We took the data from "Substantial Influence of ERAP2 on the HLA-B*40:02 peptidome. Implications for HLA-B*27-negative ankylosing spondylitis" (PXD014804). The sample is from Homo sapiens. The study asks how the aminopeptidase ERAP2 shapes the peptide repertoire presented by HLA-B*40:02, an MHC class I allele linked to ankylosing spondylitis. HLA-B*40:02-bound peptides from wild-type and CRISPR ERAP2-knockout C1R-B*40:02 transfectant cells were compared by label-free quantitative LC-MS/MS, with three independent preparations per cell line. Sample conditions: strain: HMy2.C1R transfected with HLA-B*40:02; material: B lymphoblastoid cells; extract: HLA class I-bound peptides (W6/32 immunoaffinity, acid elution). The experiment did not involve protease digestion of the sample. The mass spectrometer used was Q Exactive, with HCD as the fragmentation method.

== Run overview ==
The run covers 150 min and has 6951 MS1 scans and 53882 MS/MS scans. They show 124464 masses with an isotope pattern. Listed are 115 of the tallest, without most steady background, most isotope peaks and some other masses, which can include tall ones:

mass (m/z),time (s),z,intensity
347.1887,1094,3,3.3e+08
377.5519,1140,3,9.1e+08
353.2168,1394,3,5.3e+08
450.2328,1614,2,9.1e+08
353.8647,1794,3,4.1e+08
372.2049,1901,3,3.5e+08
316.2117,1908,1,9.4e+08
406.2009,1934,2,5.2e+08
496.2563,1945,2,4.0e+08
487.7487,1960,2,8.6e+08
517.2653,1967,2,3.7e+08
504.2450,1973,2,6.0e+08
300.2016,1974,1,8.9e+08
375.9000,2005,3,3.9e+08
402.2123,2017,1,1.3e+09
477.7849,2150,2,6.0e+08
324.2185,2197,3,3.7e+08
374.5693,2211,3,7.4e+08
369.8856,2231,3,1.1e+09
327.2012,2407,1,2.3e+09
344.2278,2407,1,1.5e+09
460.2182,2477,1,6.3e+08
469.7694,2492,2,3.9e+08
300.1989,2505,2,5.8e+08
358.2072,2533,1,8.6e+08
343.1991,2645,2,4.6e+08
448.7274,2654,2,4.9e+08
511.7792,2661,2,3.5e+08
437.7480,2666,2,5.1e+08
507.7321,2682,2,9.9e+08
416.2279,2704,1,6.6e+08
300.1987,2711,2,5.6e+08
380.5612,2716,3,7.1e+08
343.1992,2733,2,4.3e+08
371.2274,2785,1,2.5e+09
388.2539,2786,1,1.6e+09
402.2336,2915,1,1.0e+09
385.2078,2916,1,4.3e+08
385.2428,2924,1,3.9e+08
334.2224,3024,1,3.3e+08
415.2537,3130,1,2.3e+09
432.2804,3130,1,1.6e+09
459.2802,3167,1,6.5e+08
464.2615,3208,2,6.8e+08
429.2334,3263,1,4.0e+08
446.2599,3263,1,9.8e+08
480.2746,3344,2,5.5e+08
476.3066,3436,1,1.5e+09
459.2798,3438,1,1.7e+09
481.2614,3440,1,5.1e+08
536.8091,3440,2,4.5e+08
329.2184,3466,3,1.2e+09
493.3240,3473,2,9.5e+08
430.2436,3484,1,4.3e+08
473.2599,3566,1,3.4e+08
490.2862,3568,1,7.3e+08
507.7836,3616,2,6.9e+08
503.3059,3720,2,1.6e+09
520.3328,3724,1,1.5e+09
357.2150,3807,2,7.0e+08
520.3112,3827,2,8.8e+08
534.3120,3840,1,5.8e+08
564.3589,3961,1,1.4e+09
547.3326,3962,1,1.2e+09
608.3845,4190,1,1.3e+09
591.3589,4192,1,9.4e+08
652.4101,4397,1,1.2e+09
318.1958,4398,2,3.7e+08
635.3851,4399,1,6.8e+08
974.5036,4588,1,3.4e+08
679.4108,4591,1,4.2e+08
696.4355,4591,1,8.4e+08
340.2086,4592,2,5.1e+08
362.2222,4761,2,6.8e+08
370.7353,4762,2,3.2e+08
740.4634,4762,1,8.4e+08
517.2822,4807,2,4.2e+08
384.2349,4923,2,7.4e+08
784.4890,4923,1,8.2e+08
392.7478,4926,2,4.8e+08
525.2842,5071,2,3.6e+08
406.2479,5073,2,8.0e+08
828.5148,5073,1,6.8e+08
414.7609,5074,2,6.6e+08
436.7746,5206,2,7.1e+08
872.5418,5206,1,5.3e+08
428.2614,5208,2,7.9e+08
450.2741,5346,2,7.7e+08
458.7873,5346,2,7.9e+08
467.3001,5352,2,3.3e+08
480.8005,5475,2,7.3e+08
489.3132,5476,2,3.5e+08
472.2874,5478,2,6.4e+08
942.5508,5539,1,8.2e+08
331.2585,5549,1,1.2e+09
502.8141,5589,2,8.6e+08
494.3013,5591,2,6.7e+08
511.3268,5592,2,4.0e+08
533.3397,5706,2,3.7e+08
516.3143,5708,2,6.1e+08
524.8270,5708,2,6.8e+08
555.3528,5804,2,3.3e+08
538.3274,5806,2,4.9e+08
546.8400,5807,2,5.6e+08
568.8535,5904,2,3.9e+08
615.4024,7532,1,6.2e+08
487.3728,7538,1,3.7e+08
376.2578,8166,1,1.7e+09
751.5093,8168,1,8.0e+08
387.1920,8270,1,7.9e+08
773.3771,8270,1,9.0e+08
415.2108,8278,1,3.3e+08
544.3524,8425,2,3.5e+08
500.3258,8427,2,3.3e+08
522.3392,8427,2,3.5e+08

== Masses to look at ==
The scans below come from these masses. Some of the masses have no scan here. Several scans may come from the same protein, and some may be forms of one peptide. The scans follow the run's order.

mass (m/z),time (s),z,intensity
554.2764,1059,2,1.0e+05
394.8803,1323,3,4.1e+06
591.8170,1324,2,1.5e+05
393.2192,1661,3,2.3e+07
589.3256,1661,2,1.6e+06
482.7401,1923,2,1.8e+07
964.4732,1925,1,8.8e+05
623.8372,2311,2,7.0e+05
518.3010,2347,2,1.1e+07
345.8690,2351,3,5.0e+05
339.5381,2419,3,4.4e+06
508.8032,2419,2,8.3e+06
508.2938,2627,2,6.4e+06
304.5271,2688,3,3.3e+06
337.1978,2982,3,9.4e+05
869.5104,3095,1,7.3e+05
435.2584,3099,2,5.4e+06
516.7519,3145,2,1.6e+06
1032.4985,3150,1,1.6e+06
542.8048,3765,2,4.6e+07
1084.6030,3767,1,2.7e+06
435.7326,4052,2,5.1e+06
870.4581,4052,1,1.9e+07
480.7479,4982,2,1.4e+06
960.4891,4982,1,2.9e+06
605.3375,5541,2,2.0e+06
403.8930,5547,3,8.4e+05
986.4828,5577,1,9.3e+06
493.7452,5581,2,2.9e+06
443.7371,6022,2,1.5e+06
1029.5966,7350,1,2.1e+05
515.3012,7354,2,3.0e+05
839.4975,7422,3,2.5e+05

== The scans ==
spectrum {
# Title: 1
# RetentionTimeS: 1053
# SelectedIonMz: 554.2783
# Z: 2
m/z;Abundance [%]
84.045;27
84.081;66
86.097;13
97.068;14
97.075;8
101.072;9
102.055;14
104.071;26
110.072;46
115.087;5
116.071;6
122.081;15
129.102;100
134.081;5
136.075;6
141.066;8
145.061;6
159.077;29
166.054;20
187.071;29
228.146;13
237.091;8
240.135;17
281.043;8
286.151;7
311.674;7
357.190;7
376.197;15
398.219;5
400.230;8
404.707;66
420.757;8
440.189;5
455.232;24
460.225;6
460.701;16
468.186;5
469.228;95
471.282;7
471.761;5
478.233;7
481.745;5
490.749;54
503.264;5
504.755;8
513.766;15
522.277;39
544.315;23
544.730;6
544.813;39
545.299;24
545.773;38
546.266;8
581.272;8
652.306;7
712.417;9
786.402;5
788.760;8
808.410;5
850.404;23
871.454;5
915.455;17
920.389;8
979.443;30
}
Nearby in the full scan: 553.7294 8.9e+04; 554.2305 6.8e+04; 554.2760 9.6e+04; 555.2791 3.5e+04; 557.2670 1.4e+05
Fragment annotation: 166.05 -> y1, 237.09 -> y2, 478.23 -> y4, 850.40 -> y7, 979.44 -> y8, 871.45 -> b7, 471.76 -> b8^2+, 460.23 -> y4-H2O, 915.46 -> y8-CH4SO, 240.14 -> b2-H2O, 522.28 -> precursor-CH4SO^2+, 545.77 -> precursor-NH3^2+, 84.05 -> imm(E-H2O), 84.08 -> imm(K-NH3), 86.10 -> imm(L/I), 101.07 -> imm(Q), 102.06 -> imm(E)
Possible peptides:
* KESERLQAM[+15.9949], probability 90%
Protein: Forkhead box protein P4 (FOXP4, Q8IVH2)

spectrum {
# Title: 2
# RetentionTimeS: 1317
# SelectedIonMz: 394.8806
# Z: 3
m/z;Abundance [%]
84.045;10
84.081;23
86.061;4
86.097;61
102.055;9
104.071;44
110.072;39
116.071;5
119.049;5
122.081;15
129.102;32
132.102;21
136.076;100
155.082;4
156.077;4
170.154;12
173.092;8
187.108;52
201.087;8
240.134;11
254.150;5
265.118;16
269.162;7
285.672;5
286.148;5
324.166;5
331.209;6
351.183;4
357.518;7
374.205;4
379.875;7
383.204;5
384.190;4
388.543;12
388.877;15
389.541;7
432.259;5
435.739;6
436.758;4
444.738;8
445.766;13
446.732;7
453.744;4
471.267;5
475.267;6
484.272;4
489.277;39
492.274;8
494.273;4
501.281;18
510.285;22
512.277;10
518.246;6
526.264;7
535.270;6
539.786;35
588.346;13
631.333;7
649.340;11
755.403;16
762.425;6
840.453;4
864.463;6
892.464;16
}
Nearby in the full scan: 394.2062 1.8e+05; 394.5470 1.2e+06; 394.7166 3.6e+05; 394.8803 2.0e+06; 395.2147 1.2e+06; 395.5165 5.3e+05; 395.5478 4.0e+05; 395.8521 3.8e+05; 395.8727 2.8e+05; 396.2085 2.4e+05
Fragment annotation: 132.10 -> y1, 269.16 -> y2, 384.19 -> y3, 512.28 -> y4, 649.34 -> y5, 762.43 -> y6, 445.77 -> y7^2+, 510.29 -> y8^2+, 526.26 -> b8^2+, 494.27 -> y4-H2O, 631.33 -> y5-H2O, 436.76 -> y7-H2O^2+, 501.28 -> y8-H2O^2+, 265.12 -> a2, 388.88 -> precursor-H2O^3+, 518.25 -> internal HKDH, 84.05 -> imm(E-H2O), 84.08 -> imm(K-NH3), 86.10 -> imm(L/I), 102.06 -> imm(E), 110.07 -> imm(H), 136.08 -> imm(Y)
Possible peptides:
* YEKIHKDHL, probability 99%
Protein: Iron-responsive element-binding protein 2 (IREB2, P48200)

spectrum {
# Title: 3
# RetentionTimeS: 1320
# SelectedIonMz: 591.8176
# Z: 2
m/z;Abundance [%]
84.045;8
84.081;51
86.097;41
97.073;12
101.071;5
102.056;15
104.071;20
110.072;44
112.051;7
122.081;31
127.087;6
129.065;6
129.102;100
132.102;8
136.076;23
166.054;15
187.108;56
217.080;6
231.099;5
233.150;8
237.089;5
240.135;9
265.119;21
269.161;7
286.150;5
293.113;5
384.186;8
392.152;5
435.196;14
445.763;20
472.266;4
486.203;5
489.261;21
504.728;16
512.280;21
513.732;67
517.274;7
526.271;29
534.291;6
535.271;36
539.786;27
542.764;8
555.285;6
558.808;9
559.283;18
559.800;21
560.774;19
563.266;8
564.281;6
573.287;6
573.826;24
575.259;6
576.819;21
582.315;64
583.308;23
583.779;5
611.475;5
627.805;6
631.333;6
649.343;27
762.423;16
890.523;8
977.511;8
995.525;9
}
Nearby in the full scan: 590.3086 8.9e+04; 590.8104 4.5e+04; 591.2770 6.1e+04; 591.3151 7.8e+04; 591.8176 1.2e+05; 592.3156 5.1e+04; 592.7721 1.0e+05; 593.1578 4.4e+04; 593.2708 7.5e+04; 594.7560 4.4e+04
The same neutral mass as scan 2, in a different charge state and at about the same time. The peaks in common include scan 2's b8^2+, y1, y2, y3, y4, y5, y6 and y7^2+.
Fragment annotation: 132.10 -> y1, 269.16 -> y2, 384.19 -> y3, 512.28 -> y4, 649.34 -> y5, 762.42 -> y6, 890.52 -> y7, 445.76 -> y7^2+, 293.11 -> b2, 534.29 -> b4, 526.27 -> b8^2+, 631.33 -> y5-H2O, 517.27 -> b4-NH3, 265.12 -> a2, 583.31 -> precursor-NH3^2+, 84.05 -> imm(E-H2O), 84.08 -> imm(K-NH3), 86.10 -> imm(L/I), 102.06 -> imm(E), 110.07 -> imm(H), 136.08 -> imm(Y)
Possible peptides:
* YEKIHKDHL, probability 99%
Protein: Iron-responsive element-binding protein 2 (IREB2, P48200)

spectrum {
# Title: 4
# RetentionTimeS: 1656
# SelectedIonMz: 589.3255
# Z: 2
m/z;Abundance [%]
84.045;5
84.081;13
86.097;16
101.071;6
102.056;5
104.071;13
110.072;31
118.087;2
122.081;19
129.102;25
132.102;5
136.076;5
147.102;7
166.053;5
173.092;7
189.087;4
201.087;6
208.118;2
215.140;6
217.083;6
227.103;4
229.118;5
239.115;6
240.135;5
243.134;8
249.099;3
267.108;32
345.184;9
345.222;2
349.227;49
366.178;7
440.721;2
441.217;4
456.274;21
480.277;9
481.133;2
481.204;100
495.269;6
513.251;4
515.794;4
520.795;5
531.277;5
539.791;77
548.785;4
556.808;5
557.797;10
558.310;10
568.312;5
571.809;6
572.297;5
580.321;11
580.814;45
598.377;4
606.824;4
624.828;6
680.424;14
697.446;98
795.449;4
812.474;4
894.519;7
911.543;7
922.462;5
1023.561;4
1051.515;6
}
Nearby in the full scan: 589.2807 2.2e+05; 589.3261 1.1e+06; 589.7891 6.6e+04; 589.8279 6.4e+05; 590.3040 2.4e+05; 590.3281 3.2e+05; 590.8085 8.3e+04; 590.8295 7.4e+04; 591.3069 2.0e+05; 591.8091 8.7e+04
Fragment annotation: 118.09 -> y1, 345.22 -> y3, 697.45 -> y6, 349.23 -> y6^2+, 812.47 -> y7, 911.54 -> y8, 456.27 -> y8^2+, 520.80 -> y9^2+, 267.11 -> b2, 366.18 -> b3, 481.20 -> b4, 495.27 -> b8^2+, 680.42 -> y6-NH3, 795.45 -> y7-NH3, 894.52 -> y8-NH3, 1023.56 -> y9-NH3, 249.10 -> b2-H2O, 239.12 -> a2, 580.32 -> precursor-H2O^2+, 580.81 -> precursor-NH3^2+, 229.12 -> internal EV, 84.05 -> imm(E-H2O), 102.06 -> imm(E), 110.07 -> imm(H)
Possible peptides:
* HEVDPVRRAV, probability 99%
Protein: G1/S-specific cyclin-D2 (CCND2, P30279)

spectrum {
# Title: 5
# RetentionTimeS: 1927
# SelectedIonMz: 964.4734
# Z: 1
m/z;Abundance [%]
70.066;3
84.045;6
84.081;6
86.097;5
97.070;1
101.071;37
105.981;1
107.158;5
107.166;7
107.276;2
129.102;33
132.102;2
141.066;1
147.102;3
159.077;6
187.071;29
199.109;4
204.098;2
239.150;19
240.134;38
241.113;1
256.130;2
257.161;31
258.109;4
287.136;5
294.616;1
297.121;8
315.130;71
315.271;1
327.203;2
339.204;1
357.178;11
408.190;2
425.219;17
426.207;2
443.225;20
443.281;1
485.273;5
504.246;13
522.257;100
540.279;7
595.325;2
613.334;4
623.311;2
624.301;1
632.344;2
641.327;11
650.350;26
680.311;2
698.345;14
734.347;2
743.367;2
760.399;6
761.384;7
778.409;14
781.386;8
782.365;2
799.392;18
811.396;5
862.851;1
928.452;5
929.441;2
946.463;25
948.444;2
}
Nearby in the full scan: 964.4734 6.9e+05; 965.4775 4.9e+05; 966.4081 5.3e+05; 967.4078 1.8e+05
Fragment annotation: 522.26 -> y5, 650.35 -> y6, 778.41 -> y7, 187.07 -> b2, 315.13 -> b3, 443.23 -> b4, 540.28 -> b5, 641.33 -> b6, 698.35 -> b7, 799.39 -> b8, 504.25 -> y5-H2O, 632.34 -> y6-H2O, 760.40 -> y7-H2O, 761.38 -> y7-NH3, 623.31 -> b6-H2O, 624.30 -> b6-NH3, 781.39 -> b8-H2O, 782.37 -> b8-NH3, 159.08 -> a2, 287.14 -> a3, 613.33 -> a6, 946.46 -> precursor-H2O, 199.11 -> internal PT, 256.13 -> internal PTG, 257.16 -> internal QK, 258.11 -> internal EQ, 327.20 -> internal KPT, 357.18 -> internal PTGT, 70.07 -> imm(P), 84.05 -> imm(E-H2O), 84.08 -> imm(K-NH3), 101.07 -> imm(Q)
Possible peptides:
* GEQKPTGTF, probability 99%
Protein: Nuclear pore complex protein Nup214 (NUP214, P35658)

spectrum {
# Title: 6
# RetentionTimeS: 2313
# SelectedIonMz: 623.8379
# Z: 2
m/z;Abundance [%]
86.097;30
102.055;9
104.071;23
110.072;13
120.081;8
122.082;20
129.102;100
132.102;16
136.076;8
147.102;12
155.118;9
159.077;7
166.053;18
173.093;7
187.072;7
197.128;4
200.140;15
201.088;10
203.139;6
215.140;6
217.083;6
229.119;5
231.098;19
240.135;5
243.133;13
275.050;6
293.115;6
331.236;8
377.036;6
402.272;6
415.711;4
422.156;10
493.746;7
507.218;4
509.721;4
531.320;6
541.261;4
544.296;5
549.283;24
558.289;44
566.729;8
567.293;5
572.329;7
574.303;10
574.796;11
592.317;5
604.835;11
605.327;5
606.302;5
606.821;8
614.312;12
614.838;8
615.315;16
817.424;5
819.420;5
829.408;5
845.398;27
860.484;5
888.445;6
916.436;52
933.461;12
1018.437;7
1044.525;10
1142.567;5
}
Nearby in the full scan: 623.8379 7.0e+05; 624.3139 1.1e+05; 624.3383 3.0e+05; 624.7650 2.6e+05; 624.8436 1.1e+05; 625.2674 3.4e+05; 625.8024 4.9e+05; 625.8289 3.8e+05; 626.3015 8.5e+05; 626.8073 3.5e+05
Fragment annotation: 132.10 -> y1, 203.14 -> y2, 331.24 -> y3, 402.27 -> y4, 531.32 -> y5, 615.32 -> b5, 845.40 -> b7, 916.44 -> b8, 1044.53 -> b9, 558.29 -> b10^2+, 415.71 -> y8-H2O^2+, 549.28 -> b10-H2O^2+, 888.45 -> a8, 614.84 -> precursor-H2O^2+, 86.10 -> imm(L/I), 102.06 -> imm(E)
Possible peptides:
* REISETEAKAL, probability 99%
Protein: Transcription factor E3 (TFE3, P19532)

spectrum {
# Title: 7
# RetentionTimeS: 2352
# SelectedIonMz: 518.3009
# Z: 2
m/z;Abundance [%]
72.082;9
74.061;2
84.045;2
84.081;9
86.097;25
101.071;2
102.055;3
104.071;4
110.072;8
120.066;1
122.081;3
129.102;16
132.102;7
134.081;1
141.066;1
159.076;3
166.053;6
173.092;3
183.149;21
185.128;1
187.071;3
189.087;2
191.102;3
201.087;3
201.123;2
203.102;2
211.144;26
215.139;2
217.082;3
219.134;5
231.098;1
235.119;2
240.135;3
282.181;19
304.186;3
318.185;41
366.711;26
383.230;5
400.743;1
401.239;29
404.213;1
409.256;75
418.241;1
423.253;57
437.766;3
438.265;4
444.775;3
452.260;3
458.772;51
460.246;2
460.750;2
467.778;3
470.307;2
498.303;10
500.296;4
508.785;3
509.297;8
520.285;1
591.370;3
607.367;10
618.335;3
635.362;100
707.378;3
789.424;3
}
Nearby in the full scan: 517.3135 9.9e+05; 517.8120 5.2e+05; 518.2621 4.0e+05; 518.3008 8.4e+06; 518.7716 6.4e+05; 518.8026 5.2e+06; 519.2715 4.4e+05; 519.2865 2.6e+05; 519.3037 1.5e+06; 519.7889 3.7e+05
Fragment annotation: 120.07 -> y1, 191.10 -> y2, 304.19 -> y3, 401.24 -> y4, 498.30 -> b4, 635.36 -> b5, 318.19 -> b5^2+, 366.71 -> b6^2+, 423.25 -> b7^2+, 458.77 -> b8^2+, 102.06 -> y1-H2O, 173.09 -> y2-H2O, 383.23 -> y4-H2O, 520.29 -> y5-H2O, 618.34 -> b5-NH3, 470.31 -> a4, 607.37 -> a5, 509.30 -> precursor-H2O^2+, 183.15 -> internal PL-CO, 185.13 -> internal LA, 211.14 -> internal PL, 235.12 -> internal HP, 282.18 -> internal PLA, 72.08 -> imm(V), 74.06 -> imm(T), 84.05 -> imm(E-H2O), 86.10 -> imm(L/I), 110.07 -> imm(H)
Possible peptides:
* REVIHPLAT, probability 99%
Protein: STEAP1 protein (STEAP1, Q9UHE8) (or a close relative)

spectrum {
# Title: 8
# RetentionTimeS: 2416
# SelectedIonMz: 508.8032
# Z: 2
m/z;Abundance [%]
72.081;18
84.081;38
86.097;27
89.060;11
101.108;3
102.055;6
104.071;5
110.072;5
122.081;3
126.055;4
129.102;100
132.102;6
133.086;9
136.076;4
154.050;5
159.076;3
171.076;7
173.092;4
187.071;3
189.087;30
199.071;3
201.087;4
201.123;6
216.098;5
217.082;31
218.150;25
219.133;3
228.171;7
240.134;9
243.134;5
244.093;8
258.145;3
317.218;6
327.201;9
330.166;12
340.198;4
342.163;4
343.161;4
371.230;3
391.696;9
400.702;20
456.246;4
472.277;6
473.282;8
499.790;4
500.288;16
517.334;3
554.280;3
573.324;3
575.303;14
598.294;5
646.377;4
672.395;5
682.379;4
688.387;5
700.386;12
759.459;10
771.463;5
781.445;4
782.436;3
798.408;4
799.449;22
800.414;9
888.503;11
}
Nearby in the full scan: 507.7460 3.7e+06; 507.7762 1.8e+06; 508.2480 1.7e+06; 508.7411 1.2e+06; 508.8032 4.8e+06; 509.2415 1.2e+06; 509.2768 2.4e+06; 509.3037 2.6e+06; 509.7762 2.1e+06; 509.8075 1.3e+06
Fragment annotation: 218.15 -> y2, 317.22 -> y3, 517.33 -> y5, 646.38 -> y6, 759.46 -> y7, 888.50 -> y8, 258.15 -> b2, 371.23 -> b3, 700.39 -> b6, 799.45 -> b7, 201.12 -> y2-NH3, 240.13 -> b2-H2O, 682.38 -> b6-H2O, 781.45 -> b7-H2O, 101.11 -> a1, 672.40 -> a6, 771.46 -> a7, 500.29 -> precursor-NH3^2+, 330.17 -> internal IES, 72.08 -> imm(V), 84.08 -> imm(K-NH3), 86.10 -> imm(L/I), 102.06 -> imm(E)
Possible peptides:
* KEIESIVKA, probability 99%
Protein: Iron-sulfur cluster co-chaperone protein HscB (HSCB, Q8IWL3)

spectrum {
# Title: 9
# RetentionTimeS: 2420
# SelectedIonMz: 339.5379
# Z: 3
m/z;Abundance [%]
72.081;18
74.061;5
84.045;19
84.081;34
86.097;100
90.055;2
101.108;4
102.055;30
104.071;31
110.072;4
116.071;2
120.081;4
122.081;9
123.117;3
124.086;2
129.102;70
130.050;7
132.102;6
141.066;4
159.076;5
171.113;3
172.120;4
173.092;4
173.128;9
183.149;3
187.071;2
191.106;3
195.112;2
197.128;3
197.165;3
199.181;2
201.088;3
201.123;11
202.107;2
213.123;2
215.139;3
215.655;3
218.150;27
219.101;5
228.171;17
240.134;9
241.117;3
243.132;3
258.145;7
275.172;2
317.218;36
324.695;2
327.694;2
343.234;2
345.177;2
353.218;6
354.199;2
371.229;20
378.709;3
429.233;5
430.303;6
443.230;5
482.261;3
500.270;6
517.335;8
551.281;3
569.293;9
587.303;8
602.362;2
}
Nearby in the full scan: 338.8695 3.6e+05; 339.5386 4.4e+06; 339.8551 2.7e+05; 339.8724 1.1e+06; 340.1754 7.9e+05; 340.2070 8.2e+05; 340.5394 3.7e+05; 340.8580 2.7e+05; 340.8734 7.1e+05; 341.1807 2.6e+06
Same neutral mass as scan 8, at another charge and at about the same time. Shared peaks include scan 8's b2, b3, y2, y3 and y5.
Fragment annotation: 90.06 -> y1, 218.15 -> y2, 317.22 -> y3, 430.30 -> y4, 215.66 -> y4^2+, 517.34 -> y5, 258.15 -> b2, 371.23 -> b3, 500.27 -> b4, 587.30 -> b5, 201.12 -> y2-NH3, 240.13 -> b2-H2O, 241.12 -> b2-NH3, 353.22 -> b3-H2O, 354.20 -> b3-NH3, 482.26 -> b4-H2O, 569.29 -> b5-H2O, 101.11 -> a1, 343.23 -> a3, 215.14 -> internal EI-CO, 228.17 -> internal VK, 243.13 -> internal EI, 429.23 -> internal ESIV, 72.08 -> imm(V), 84.05 -> imm(E-H2O), 84.08 -> imm(K-NH3), 86.10 -> imm(L/I), 102.06 -> imm(E)
Possible peptides:
* KEIESIVKA, probability 99%
Protein: Iron-sulfur cluster co-chaperone protein HscB (HSCB, Q8IWL3)

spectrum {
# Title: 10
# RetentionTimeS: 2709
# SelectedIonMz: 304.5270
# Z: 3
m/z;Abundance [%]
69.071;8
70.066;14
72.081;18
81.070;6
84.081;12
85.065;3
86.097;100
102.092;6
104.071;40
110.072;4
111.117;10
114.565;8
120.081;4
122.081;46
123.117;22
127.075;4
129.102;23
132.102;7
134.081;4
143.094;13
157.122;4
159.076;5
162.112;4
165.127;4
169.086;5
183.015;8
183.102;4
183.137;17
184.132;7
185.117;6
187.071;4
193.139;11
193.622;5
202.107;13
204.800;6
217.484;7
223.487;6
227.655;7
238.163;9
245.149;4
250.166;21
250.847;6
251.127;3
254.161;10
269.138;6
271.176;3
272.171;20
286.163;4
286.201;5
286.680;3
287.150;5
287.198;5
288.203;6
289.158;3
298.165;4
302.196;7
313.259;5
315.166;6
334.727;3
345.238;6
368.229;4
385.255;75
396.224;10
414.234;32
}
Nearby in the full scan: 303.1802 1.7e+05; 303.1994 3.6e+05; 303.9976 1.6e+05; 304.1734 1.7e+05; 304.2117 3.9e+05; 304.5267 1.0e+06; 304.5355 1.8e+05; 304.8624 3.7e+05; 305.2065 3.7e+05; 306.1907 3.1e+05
Fragment annotation: none made
Possible peptides: not identified

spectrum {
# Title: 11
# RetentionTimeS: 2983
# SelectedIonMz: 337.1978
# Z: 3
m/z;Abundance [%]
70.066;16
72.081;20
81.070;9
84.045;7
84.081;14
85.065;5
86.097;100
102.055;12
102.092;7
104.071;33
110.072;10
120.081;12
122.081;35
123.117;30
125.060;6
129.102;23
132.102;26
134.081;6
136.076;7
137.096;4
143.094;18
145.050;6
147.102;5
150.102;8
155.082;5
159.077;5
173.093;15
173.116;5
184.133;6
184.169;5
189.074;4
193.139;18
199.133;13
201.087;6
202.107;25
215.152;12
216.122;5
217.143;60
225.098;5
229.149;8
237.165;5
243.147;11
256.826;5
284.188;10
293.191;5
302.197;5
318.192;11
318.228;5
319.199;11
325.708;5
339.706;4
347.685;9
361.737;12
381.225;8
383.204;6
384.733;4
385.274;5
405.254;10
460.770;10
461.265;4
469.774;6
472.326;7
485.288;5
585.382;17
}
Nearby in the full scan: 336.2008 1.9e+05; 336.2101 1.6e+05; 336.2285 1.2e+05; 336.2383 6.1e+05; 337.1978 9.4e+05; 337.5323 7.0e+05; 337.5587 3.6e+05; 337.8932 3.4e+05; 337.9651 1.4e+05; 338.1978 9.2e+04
Fragment annotation: 132.10 -> y1, 472.33 -> y4, 361.74 -> y6^2+, 405.25 -> y7^2+, 469.77 -> y8^2+, 201.09 -> b2, 347.69 -> b6^2+, 383.20 -> b7^2+, 460.77 -> y8-H2O^2+, 461.27 -> y8-NH3^2+, 173.09 -> a2, 84.05 -> imm(E-H2O), 86.10 -> imm(L/I), 102.06 -> imm(E), 110.07 -> imm(H)
Possible peptides:
* AESHLRAIL, probability 99%
Protein: PWWP domain-containing DNA repair factor 3A (PWWP3A, Q2TAK8)

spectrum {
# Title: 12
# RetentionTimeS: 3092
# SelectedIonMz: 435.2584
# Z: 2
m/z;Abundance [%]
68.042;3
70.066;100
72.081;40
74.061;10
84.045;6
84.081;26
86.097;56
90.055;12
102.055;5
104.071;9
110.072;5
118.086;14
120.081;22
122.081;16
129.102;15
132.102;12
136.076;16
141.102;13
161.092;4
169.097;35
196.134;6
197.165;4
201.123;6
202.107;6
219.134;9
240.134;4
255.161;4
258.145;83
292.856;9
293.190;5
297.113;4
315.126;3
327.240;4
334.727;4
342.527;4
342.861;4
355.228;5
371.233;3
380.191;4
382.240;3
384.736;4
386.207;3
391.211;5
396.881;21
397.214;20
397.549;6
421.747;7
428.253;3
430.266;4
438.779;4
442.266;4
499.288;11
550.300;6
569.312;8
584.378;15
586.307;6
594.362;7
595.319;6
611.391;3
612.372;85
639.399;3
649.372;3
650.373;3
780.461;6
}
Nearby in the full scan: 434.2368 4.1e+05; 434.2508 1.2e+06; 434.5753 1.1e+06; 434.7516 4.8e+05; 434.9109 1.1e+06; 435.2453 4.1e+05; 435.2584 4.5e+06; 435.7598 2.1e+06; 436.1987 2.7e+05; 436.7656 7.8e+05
Fragment annotation: 90.06 -> y1, 161.09 -> y2, 371.23 -> y4, 428.25 -> y5, 258.15 -> b2, 442.27 -> b4, 499.29 -> b5, 612.37 -> b6, 780.46 -> b8, 240.13 -> b2-H2O, 594.36 -> b6-H2O, 584.38 -> a6, 141.10 -> internal PA-CO, 169.10 -> internal PA, 70.07 -> imm(P), 84.05 -> imm(E-H2O), 84.08 -> imm(K-NH3), 86.10 -> imm(L/I), 102.06 -> imm(E)
Possible peptides:
* KEALGIPAA, probability 99%
Protein: Bifunctional purine biosynthesis protein ATIC (ATIC, P31939)

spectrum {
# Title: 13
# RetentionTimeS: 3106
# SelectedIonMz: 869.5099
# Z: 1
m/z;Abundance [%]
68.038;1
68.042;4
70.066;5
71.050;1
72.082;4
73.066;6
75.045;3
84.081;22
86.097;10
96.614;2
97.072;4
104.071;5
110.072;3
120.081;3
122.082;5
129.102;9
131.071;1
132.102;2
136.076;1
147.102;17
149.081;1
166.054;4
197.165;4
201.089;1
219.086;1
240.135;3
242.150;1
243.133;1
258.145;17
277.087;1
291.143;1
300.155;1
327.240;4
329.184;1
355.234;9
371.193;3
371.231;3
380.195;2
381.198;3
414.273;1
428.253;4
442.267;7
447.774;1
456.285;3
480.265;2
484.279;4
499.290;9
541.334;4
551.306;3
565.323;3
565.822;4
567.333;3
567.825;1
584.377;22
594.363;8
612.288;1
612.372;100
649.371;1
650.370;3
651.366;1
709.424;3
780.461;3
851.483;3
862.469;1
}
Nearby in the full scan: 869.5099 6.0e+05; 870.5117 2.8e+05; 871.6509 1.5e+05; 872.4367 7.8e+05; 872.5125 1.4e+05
The same neutral mass as scan 12, in a different charge state and at about the same time. Recurring here: scan 12's b2, b4, b5, b6, b8, y4 and y5.
Fragment annotation: 371.23 -> y4, 428.25 -> y5, 541.33 -> y6, 258.15 -> b2, 329.18 -> b3, 442.27 -> b4, 499.29 -> b5, 612.37 -> b6, 709.42 -> b7, 780.46 -> b8, 240.14 -> y3-H2O, 594.36 -> b6-H2O, 414.27 -> a4, 584.38 -> a6, 201.09 -> internal EA, 242.15 -> internal ALG, 355.23 -> internal ALGI, 371.19 -> internal EALG, 70.07 -> imm(P), 84.08 -> imm(K-NH3), 86.10 -> imm(L/I)
Possible peptides:
* KEALGIPAA, probability 99%
Protein: Bifunctional purine biosynthesis protein ATIC (ATIC, P31939)

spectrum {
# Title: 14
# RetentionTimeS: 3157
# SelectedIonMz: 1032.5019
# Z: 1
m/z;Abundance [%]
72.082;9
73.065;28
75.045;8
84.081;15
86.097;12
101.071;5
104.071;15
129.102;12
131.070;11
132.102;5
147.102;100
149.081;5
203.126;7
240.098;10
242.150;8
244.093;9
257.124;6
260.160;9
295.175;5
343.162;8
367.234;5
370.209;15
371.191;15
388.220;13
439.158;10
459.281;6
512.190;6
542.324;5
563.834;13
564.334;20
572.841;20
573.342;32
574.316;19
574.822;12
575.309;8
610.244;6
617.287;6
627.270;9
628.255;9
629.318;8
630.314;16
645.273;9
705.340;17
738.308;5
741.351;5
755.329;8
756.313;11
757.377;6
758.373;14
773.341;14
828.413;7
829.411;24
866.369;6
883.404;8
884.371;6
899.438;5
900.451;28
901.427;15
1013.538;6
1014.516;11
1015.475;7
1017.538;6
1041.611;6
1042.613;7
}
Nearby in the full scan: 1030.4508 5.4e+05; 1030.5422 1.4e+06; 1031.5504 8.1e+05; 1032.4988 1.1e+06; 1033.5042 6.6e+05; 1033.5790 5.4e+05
Fragment annotation: 132.10 -> y1, 260.16 -> y2, 388.22 -> y3, 773.34 -> b8, 242.15 -> y2-H2O, 370.21 -> y3-H2O, 828.41 -> y8-H2O, 829.41 -> y8-NH3, 627.27 -> b7-H2O, 628.26 -> b7-NH3, 755.33 -> b8-H2O, 756.31 -> b8-NH3, 884.37 -> b9-NH3, 1015.48 -> precursor-NH3, 86.10 -> imm(L/I), 101.07 -> imm(Q)
Possible peptides:
* GENSSGLQQL, probability 90%
* HHQNQQQI, probability 5%
Protein: Sorting nexin-19 (SNX19, Q92543)

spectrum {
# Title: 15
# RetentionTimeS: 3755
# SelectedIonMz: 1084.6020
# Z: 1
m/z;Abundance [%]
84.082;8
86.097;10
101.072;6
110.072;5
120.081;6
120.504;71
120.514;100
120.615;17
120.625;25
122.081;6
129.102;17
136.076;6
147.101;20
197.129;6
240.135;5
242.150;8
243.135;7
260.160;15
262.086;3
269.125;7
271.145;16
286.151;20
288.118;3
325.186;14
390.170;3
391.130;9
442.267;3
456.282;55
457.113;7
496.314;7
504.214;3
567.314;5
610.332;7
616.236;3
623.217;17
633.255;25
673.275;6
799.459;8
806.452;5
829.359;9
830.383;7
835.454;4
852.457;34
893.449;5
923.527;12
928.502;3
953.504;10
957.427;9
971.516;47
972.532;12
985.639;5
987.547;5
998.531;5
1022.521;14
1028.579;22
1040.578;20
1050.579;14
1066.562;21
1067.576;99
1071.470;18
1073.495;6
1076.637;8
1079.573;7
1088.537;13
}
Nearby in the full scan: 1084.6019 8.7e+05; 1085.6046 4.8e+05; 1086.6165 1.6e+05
Fragment annotation: 799.46 -> y7, 928.50 -> y8, 286.15 -> b2, 610.33 -> b5, 852.46 -> b7, 953.50 -> b8, 1067.58 -> precursor-NH3, 86.10 -> imm(L/I), 101.07 -> imm(Q)
Possible peptides:
* REPVQLETL, probability 99%
Protein: Small nuclear ribonucleoprotein Sm D1 (SNRPD1, P62314)

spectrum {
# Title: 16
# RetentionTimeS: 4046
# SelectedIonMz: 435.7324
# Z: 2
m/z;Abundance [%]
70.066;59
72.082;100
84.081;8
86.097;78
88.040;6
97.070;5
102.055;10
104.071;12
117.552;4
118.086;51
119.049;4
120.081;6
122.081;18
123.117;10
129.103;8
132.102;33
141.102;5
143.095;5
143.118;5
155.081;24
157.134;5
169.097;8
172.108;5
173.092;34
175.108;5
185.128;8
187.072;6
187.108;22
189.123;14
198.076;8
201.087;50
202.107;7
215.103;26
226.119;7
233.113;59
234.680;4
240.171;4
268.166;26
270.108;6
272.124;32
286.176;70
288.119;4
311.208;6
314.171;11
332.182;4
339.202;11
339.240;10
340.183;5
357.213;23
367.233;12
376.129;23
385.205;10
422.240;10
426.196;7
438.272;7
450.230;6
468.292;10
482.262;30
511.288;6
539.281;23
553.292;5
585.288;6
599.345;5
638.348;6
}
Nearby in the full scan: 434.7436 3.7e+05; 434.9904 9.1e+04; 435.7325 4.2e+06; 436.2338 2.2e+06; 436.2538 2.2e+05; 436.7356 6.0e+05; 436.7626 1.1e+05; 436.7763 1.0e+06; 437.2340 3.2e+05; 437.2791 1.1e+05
Fragment annotation: 118.09 -> y1, 233.11 -> y2, 332.18 -> y3, 599.35 -> y6, 201.09 -> b2, 272.12 -> b3, 426.20 -> b5, 539.28 -> b6, 638.35 -> b7, 215.10 -> y2-H2O, 314.17 -> y3-H2O, 173.09 -> a2, 511.29 -> a6, 141.10 -> internal AP-CO, 155.08 -> internal PG, 169.10 -> internal AP, 226.12 -> internal APG, 268.17 -> internal PGL, 339.20 -> internal APGL, 367.23 -> internal PGLV, 385.21 -> internal GLVD, 482.26 -> internal PGLVD, 70.07 -> imm(P), 72.08 -> imm(V), 86.10 -> imm(L/I), 88.04 -> imm(D), 102.06 -> imm(E)
Possible peptides:
* AEAPGLVDV, probability 99%
Protein: Uridine diphosphate glucose pyrophosphatase NUDT22 (NUDT22, Q9BRQ3)

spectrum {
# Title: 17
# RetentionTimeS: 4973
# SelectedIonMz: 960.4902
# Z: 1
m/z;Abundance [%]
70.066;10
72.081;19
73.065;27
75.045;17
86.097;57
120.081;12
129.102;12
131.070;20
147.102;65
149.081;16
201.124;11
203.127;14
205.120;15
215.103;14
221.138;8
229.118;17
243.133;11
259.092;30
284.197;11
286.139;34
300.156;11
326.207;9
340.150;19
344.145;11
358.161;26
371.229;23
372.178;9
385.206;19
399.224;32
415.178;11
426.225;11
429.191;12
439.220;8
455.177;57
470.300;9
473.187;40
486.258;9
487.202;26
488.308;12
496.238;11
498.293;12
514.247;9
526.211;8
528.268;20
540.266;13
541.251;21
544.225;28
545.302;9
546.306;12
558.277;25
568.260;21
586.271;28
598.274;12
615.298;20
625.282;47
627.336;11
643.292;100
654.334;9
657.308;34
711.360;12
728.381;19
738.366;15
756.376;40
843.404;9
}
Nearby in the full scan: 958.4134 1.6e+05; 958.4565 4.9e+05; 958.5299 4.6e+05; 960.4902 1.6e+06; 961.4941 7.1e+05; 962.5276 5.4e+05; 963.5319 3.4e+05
Fragment annotation: 205.12 -> y2, 488.31 -> y5, 259.09 -> b2, 358.16 -> b3, 473.19 -> b4, 586.27 -> b5, 643.29 -> b6, 756.38 -> b7, 843.40 -> b8, 470.30 -> y5-H2O, 455.18 -> b4-H2O, 568.26 -> b5-H2O, 625.28 -> b6-H2O, 738.37 -> b7-H2O, 558.28 -> a5, 615.30 -> a6, 728.38 -> a7, 284.20 -> internal LGI, 286.14 -> internal DLG, 344.15 -> internal EVD, 371.23 -> internal LGIS, 385.21 -> internal VDLG, 399.22 -> internal DLGI, 72.08 -> imm(V), 86.10 -> imm(L/I)
Possible peptides:
* EEVDLGISV, probability 99%
Protein: Breast carcinoma-amplified sequence 1 (BCAS1, O75363)

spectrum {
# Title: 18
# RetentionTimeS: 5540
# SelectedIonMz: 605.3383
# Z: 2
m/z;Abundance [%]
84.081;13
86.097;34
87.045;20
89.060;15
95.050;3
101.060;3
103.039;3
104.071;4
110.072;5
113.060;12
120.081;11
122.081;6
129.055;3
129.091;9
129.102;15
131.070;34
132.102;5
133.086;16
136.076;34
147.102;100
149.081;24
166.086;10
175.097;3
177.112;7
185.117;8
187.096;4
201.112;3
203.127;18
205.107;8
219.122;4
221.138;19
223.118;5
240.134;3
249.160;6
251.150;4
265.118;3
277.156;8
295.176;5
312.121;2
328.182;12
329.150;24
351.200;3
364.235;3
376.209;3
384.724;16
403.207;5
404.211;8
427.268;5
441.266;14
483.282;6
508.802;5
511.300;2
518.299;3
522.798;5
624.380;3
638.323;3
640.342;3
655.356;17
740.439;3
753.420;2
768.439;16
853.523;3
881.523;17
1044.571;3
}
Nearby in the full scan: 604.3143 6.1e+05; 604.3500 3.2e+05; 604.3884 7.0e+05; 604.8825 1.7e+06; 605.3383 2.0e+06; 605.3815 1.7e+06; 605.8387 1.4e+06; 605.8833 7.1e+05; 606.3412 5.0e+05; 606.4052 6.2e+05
Fragment annotation: 166.09 -> y1, 329.15 -> y2, 518.30 -> b4, 655.36 -> b5, 328.18 -> b5^2+, 768.44 -> b6, 384.72 -> b6^2+, 881.52 -> b7, 441.27 -> b7^2+, 522.80 -> b8^2+, 240.13 -> b2-H2O, 638.32 -> b5-NH3, 376.21 -> b6-NH3^2+, 853.52 -> a7, 364.24 -> internal IHI, 511.30 -> internal FIHI, 84.08 -> imm(K-NH3), 86.10 -> imm(L/I), 110.07 -> imm(H), 120.08 -> imm(F), 136.08 -> imm(Y)
Possible peptides:
* KEFIHILYF, probability 99%
Protein: Actin-related protein 10 (ACTR10, Q9NZ32)

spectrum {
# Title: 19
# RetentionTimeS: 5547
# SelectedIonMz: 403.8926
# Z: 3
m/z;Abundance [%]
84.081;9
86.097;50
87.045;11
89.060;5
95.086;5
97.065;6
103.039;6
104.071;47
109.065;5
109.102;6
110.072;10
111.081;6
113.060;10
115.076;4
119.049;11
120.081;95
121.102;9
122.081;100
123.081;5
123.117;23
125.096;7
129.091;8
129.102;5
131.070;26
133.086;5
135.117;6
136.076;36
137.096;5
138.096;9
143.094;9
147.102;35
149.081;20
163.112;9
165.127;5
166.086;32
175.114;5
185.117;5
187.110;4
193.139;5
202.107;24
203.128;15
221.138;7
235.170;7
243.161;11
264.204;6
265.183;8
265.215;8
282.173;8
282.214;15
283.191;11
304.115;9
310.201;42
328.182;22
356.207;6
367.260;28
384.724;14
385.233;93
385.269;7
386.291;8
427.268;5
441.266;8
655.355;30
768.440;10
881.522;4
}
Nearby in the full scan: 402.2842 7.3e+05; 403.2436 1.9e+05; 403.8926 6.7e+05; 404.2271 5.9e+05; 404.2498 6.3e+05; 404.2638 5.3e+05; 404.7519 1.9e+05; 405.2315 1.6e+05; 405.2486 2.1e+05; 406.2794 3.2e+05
Same neutral mass as scan 18, in a different charge state and at about the same time. Shared peaks include that scan's b5, b5^2+, b6, b6^2+, b7, b7^2+ and y1.
Fragment annotation: 166.09 -> y1, 655.36 -> b5, 328.18 -> b5^2+, 768.44 -> b6, 384.72 -> b6^2+, 881.52 -> b7, 441.27 -> b7^2+, 84.08 -> imm(K-NH3), 86.10 -> imm(L/I), 110.07 -> imm(H), 120.08 -> imm(F), 136.08 -> imm(Y)
Possible peptides:
* KEFIHILYF, probability 90%
Protein: Actin-related protein 10 (ACTR10, Q9NZ32)

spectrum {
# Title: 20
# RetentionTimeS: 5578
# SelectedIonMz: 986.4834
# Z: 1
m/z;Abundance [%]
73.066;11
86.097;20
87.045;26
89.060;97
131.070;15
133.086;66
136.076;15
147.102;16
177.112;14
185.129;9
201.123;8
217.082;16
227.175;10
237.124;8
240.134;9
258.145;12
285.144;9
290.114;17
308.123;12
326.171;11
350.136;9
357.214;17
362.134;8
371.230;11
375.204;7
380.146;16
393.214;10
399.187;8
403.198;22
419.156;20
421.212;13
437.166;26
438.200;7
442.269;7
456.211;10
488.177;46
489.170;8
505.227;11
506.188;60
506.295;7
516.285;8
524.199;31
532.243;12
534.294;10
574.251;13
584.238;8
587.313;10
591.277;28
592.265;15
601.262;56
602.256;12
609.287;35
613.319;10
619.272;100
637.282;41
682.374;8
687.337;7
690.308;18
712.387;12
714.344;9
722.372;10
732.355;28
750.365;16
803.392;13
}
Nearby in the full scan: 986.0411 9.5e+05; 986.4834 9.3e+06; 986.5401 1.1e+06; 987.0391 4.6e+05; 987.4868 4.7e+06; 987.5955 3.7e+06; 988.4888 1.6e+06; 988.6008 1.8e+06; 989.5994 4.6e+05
Fragment annotation: 237.12 -> y2, 217.08 -> b2, 380.15 -> b3, 437.17 -> b4, 524.20 -> b5, 637.28 -> b6, 750.37 -> b7, 419.16 -> b4-H2O, 506.19 -> b5-H2O, 619.27 -> b6-H2O, 732.36 -> b7-H2O, 803.39 -> b8-H2O, 609.29 -> a6, 722.37 -> a7, 240.13 -> internal GSI-H2O, 258.15 -> internal GSI, 290.11 -> internal YGS-H2O, 308.12 -> internal YGS, 350.14 -> internal EYG, 371.23 -> internal GSII, 86.10 -> imm(L/I), 136.08 -> imm(Y)
Possible peptides:
* SEYGSIIAF, probability 99%
Protein: Nuclear pore complex protein Nup214 (NUP214, P35658)

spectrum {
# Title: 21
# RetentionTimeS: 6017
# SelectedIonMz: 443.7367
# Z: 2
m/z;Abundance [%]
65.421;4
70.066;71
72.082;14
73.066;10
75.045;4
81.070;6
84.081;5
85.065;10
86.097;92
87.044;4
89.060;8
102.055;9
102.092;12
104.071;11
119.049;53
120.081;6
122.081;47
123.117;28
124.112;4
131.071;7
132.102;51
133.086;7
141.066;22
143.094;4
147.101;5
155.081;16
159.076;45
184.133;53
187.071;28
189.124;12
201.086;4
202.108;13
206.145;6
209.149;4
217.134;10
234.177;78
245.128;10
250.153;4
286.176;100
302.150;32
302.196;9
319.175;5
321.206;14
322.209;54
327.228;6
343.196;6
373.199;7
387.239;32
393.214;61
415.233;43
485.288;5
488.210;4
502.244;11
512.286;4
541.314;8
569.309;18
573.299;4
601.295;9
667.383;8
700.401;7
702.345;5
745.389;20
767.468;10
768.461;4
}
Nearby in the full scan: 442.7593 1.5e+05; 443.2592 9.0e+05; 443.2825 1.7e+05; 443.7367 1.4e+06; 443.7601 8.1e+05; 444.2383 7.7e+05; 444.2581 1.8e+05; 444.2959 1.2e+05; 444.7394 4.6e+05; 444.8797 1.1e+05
Fragment annotation: 132.10 -> y1, 189.12 -> y2, 286.18 -> y3, 700.40 -> y7, 187.07 -> b2, 601.30 -> b6, 415.23 -> y4-H2O, 159.08 -> a2, 573.30 -> a6, 302.15 -> internal GPF, 70.07 -> imm(P), 86.10 -> imm(L/I), 102.06 -> imm(E), 120.08 -> imm(F)
Possible peptides:
* GELGPFPGI, probability 40%
* GEPFGLPGL, probability 20%

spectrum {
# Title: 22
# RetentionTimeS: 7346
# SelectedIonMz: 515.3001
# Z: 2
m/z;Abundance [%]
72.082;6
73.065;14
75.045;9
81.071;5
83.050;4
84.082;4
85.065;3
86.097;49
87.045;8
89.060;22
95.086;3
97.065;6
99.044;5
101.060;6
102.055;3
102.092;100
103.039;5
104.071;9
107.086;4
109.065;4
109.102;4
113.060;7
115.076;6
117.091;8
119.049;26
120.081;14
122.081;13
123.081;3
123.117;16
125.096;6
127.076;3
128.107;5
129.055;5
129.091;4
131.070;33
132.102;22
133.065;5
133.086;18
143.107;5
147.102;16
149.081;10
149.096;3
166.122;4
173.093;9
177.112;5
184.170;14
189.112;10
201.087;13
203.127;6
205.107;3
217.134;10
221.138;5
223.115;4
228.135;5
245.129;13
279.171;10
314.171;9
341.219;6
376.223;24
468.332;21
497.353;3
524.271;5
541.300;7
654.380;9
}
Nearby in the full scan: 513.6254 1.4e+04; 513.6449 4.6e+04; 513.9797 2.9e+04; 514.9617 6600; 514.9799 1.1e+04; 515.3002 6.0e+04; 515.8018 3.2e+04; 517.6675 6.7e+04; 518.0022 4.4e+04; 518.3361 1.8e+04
Fragment annotation: 132.10 -> y1, 279.17 -> y2, 376.22 -> y3, 201.09 -> b2, 314.17 -> b3, 541.30 -> b5, 654.38 -> b6, 524.27 -> b5-NH3, 173.09 -> a2, 341.22 -> internal LLN, 86.10 -> imm(L/I), 102.06 -> imm(E), 120.08 -> imm(F)
Possible peptides:
* AELLNIPFL, probability 90%
Protein: UDP-glucuronosyltransferase 2B17 (UGT2B17, O75795)

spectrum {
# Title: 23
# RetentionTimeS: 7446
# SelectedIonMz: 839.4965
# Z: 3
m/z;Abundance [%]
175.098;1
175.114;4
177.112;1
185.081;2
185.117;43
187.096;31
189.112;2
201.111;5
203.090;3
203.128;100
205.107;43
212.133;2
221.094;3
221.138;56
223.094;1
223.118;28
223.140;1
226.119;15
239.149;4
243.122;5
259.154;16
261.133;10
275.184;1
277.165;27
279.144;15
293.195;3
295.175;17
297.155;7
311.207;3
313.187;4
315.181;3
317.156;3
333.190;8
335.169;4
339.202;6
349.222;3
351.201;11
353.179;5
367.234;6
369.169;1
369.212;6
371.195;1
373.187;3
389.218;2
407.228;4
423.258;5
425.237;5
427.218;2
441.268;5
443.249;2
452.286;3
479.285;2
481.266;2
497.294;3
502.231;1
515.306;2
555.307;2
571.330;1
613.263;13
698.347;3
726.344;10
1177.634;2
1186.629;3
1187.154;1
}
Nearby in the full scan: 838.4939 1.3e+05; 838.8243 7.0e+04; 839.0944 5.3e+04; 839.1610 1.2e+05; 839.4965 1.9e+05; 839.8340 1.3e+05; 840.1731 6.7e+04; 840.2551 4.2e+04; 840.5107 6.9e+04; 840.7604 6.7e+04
Fragment annotation: none made
Possible peptides: unknown

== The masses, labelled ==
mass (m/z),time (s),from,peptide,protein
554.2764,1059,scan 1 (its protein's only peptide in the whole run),KESERLQAM[+15.9949],FOXP4 (rests on one peptide)
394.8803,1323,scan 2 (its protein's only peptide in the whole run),YEKIHKDHL,IREB2 (rests on one peptide)
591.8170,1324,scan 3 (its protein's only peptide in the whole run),YEKIHKDHL,IREB2 (rests on one peptide)
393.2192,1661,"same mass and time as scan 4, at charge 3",HEVDPVRRAV,CCND2
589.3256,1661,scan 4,HEVDPVRRAV,CCND2
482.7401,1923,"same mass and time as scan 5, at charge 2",GEQKPTGTF,NUP214
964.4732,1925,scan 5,GEQKPTGTF,NUP214
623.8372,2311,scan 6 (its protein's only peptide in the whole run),REISETEAKAL,TFE3 (rests on one peptide)
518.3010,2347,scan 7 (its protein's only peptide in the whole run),REVIHPLAT,STEAP1 (or a close relative) (rests on one peptide)
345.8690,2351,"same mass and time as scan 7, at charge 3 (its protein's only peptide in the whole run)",REVIHPLAT,STEAP1 (or a close relative) (rests on one peptide)
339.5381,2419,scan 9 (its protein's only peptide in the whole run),KEIESIVKA,HSCB (rests on one peptide)
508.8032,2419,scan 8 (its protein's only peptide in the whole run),KEIESIVKA,HSCB (rests on one peptide)
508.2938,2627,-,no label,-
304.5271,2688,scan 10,no label,-
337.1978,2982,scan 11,AESHLRAIL,PWWP3A
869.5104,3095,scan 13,KEALGIPAA,ATIC
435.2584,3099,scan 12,KEALGIPAA,ATIC
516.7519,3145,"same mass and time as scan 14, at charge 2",GENSSGLQQL,SNX19
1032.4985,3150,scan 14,GENSSGLQQL,SNX19
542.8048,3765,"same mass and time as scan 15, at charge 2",REPVQLETL,SNRPD1
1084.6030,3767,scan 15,REPVQLETL,SNRPD1
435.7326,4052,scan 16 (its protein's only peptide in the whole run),AEAPGLVDV,NUDT22 (rests on one peptide)
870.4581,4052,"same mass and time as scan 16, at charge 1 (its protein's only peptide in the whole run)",AEAPGLVDV,NUDT22 (rests on one peptide)
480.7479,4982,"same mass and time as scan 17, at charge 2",EEVDLGISV,BCAS1
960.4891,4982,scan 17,EEVDLGISV,BCAS1
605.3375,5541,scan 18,KEFIHILYF,ACTR10
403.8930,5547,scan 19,KEFIHILYF,ACTR10
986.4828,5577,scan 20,SEYGSIIAF,NUP214
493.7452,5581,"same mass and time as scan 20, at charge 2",SEYGSIIAF,NUP214
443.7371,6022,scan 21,GELGPFPGI (only a guess),-
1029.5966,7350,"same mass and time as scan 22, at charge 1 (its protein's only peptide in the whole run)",AELLNIPFL,UGT2B17 (rests on one peptide)
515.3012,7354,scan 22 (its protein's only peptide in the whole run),AELLNIPFL,UGT2B17 (rests on one peptide)
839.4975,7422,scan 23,no label,-

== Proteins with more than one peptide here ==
- Scans 5 and 20: 2 peptides of Nuclear pore complex protein Nup214 (NUP214, P35658). These scans cover residues 114-122 and 1939-1947 of its 2090 residues.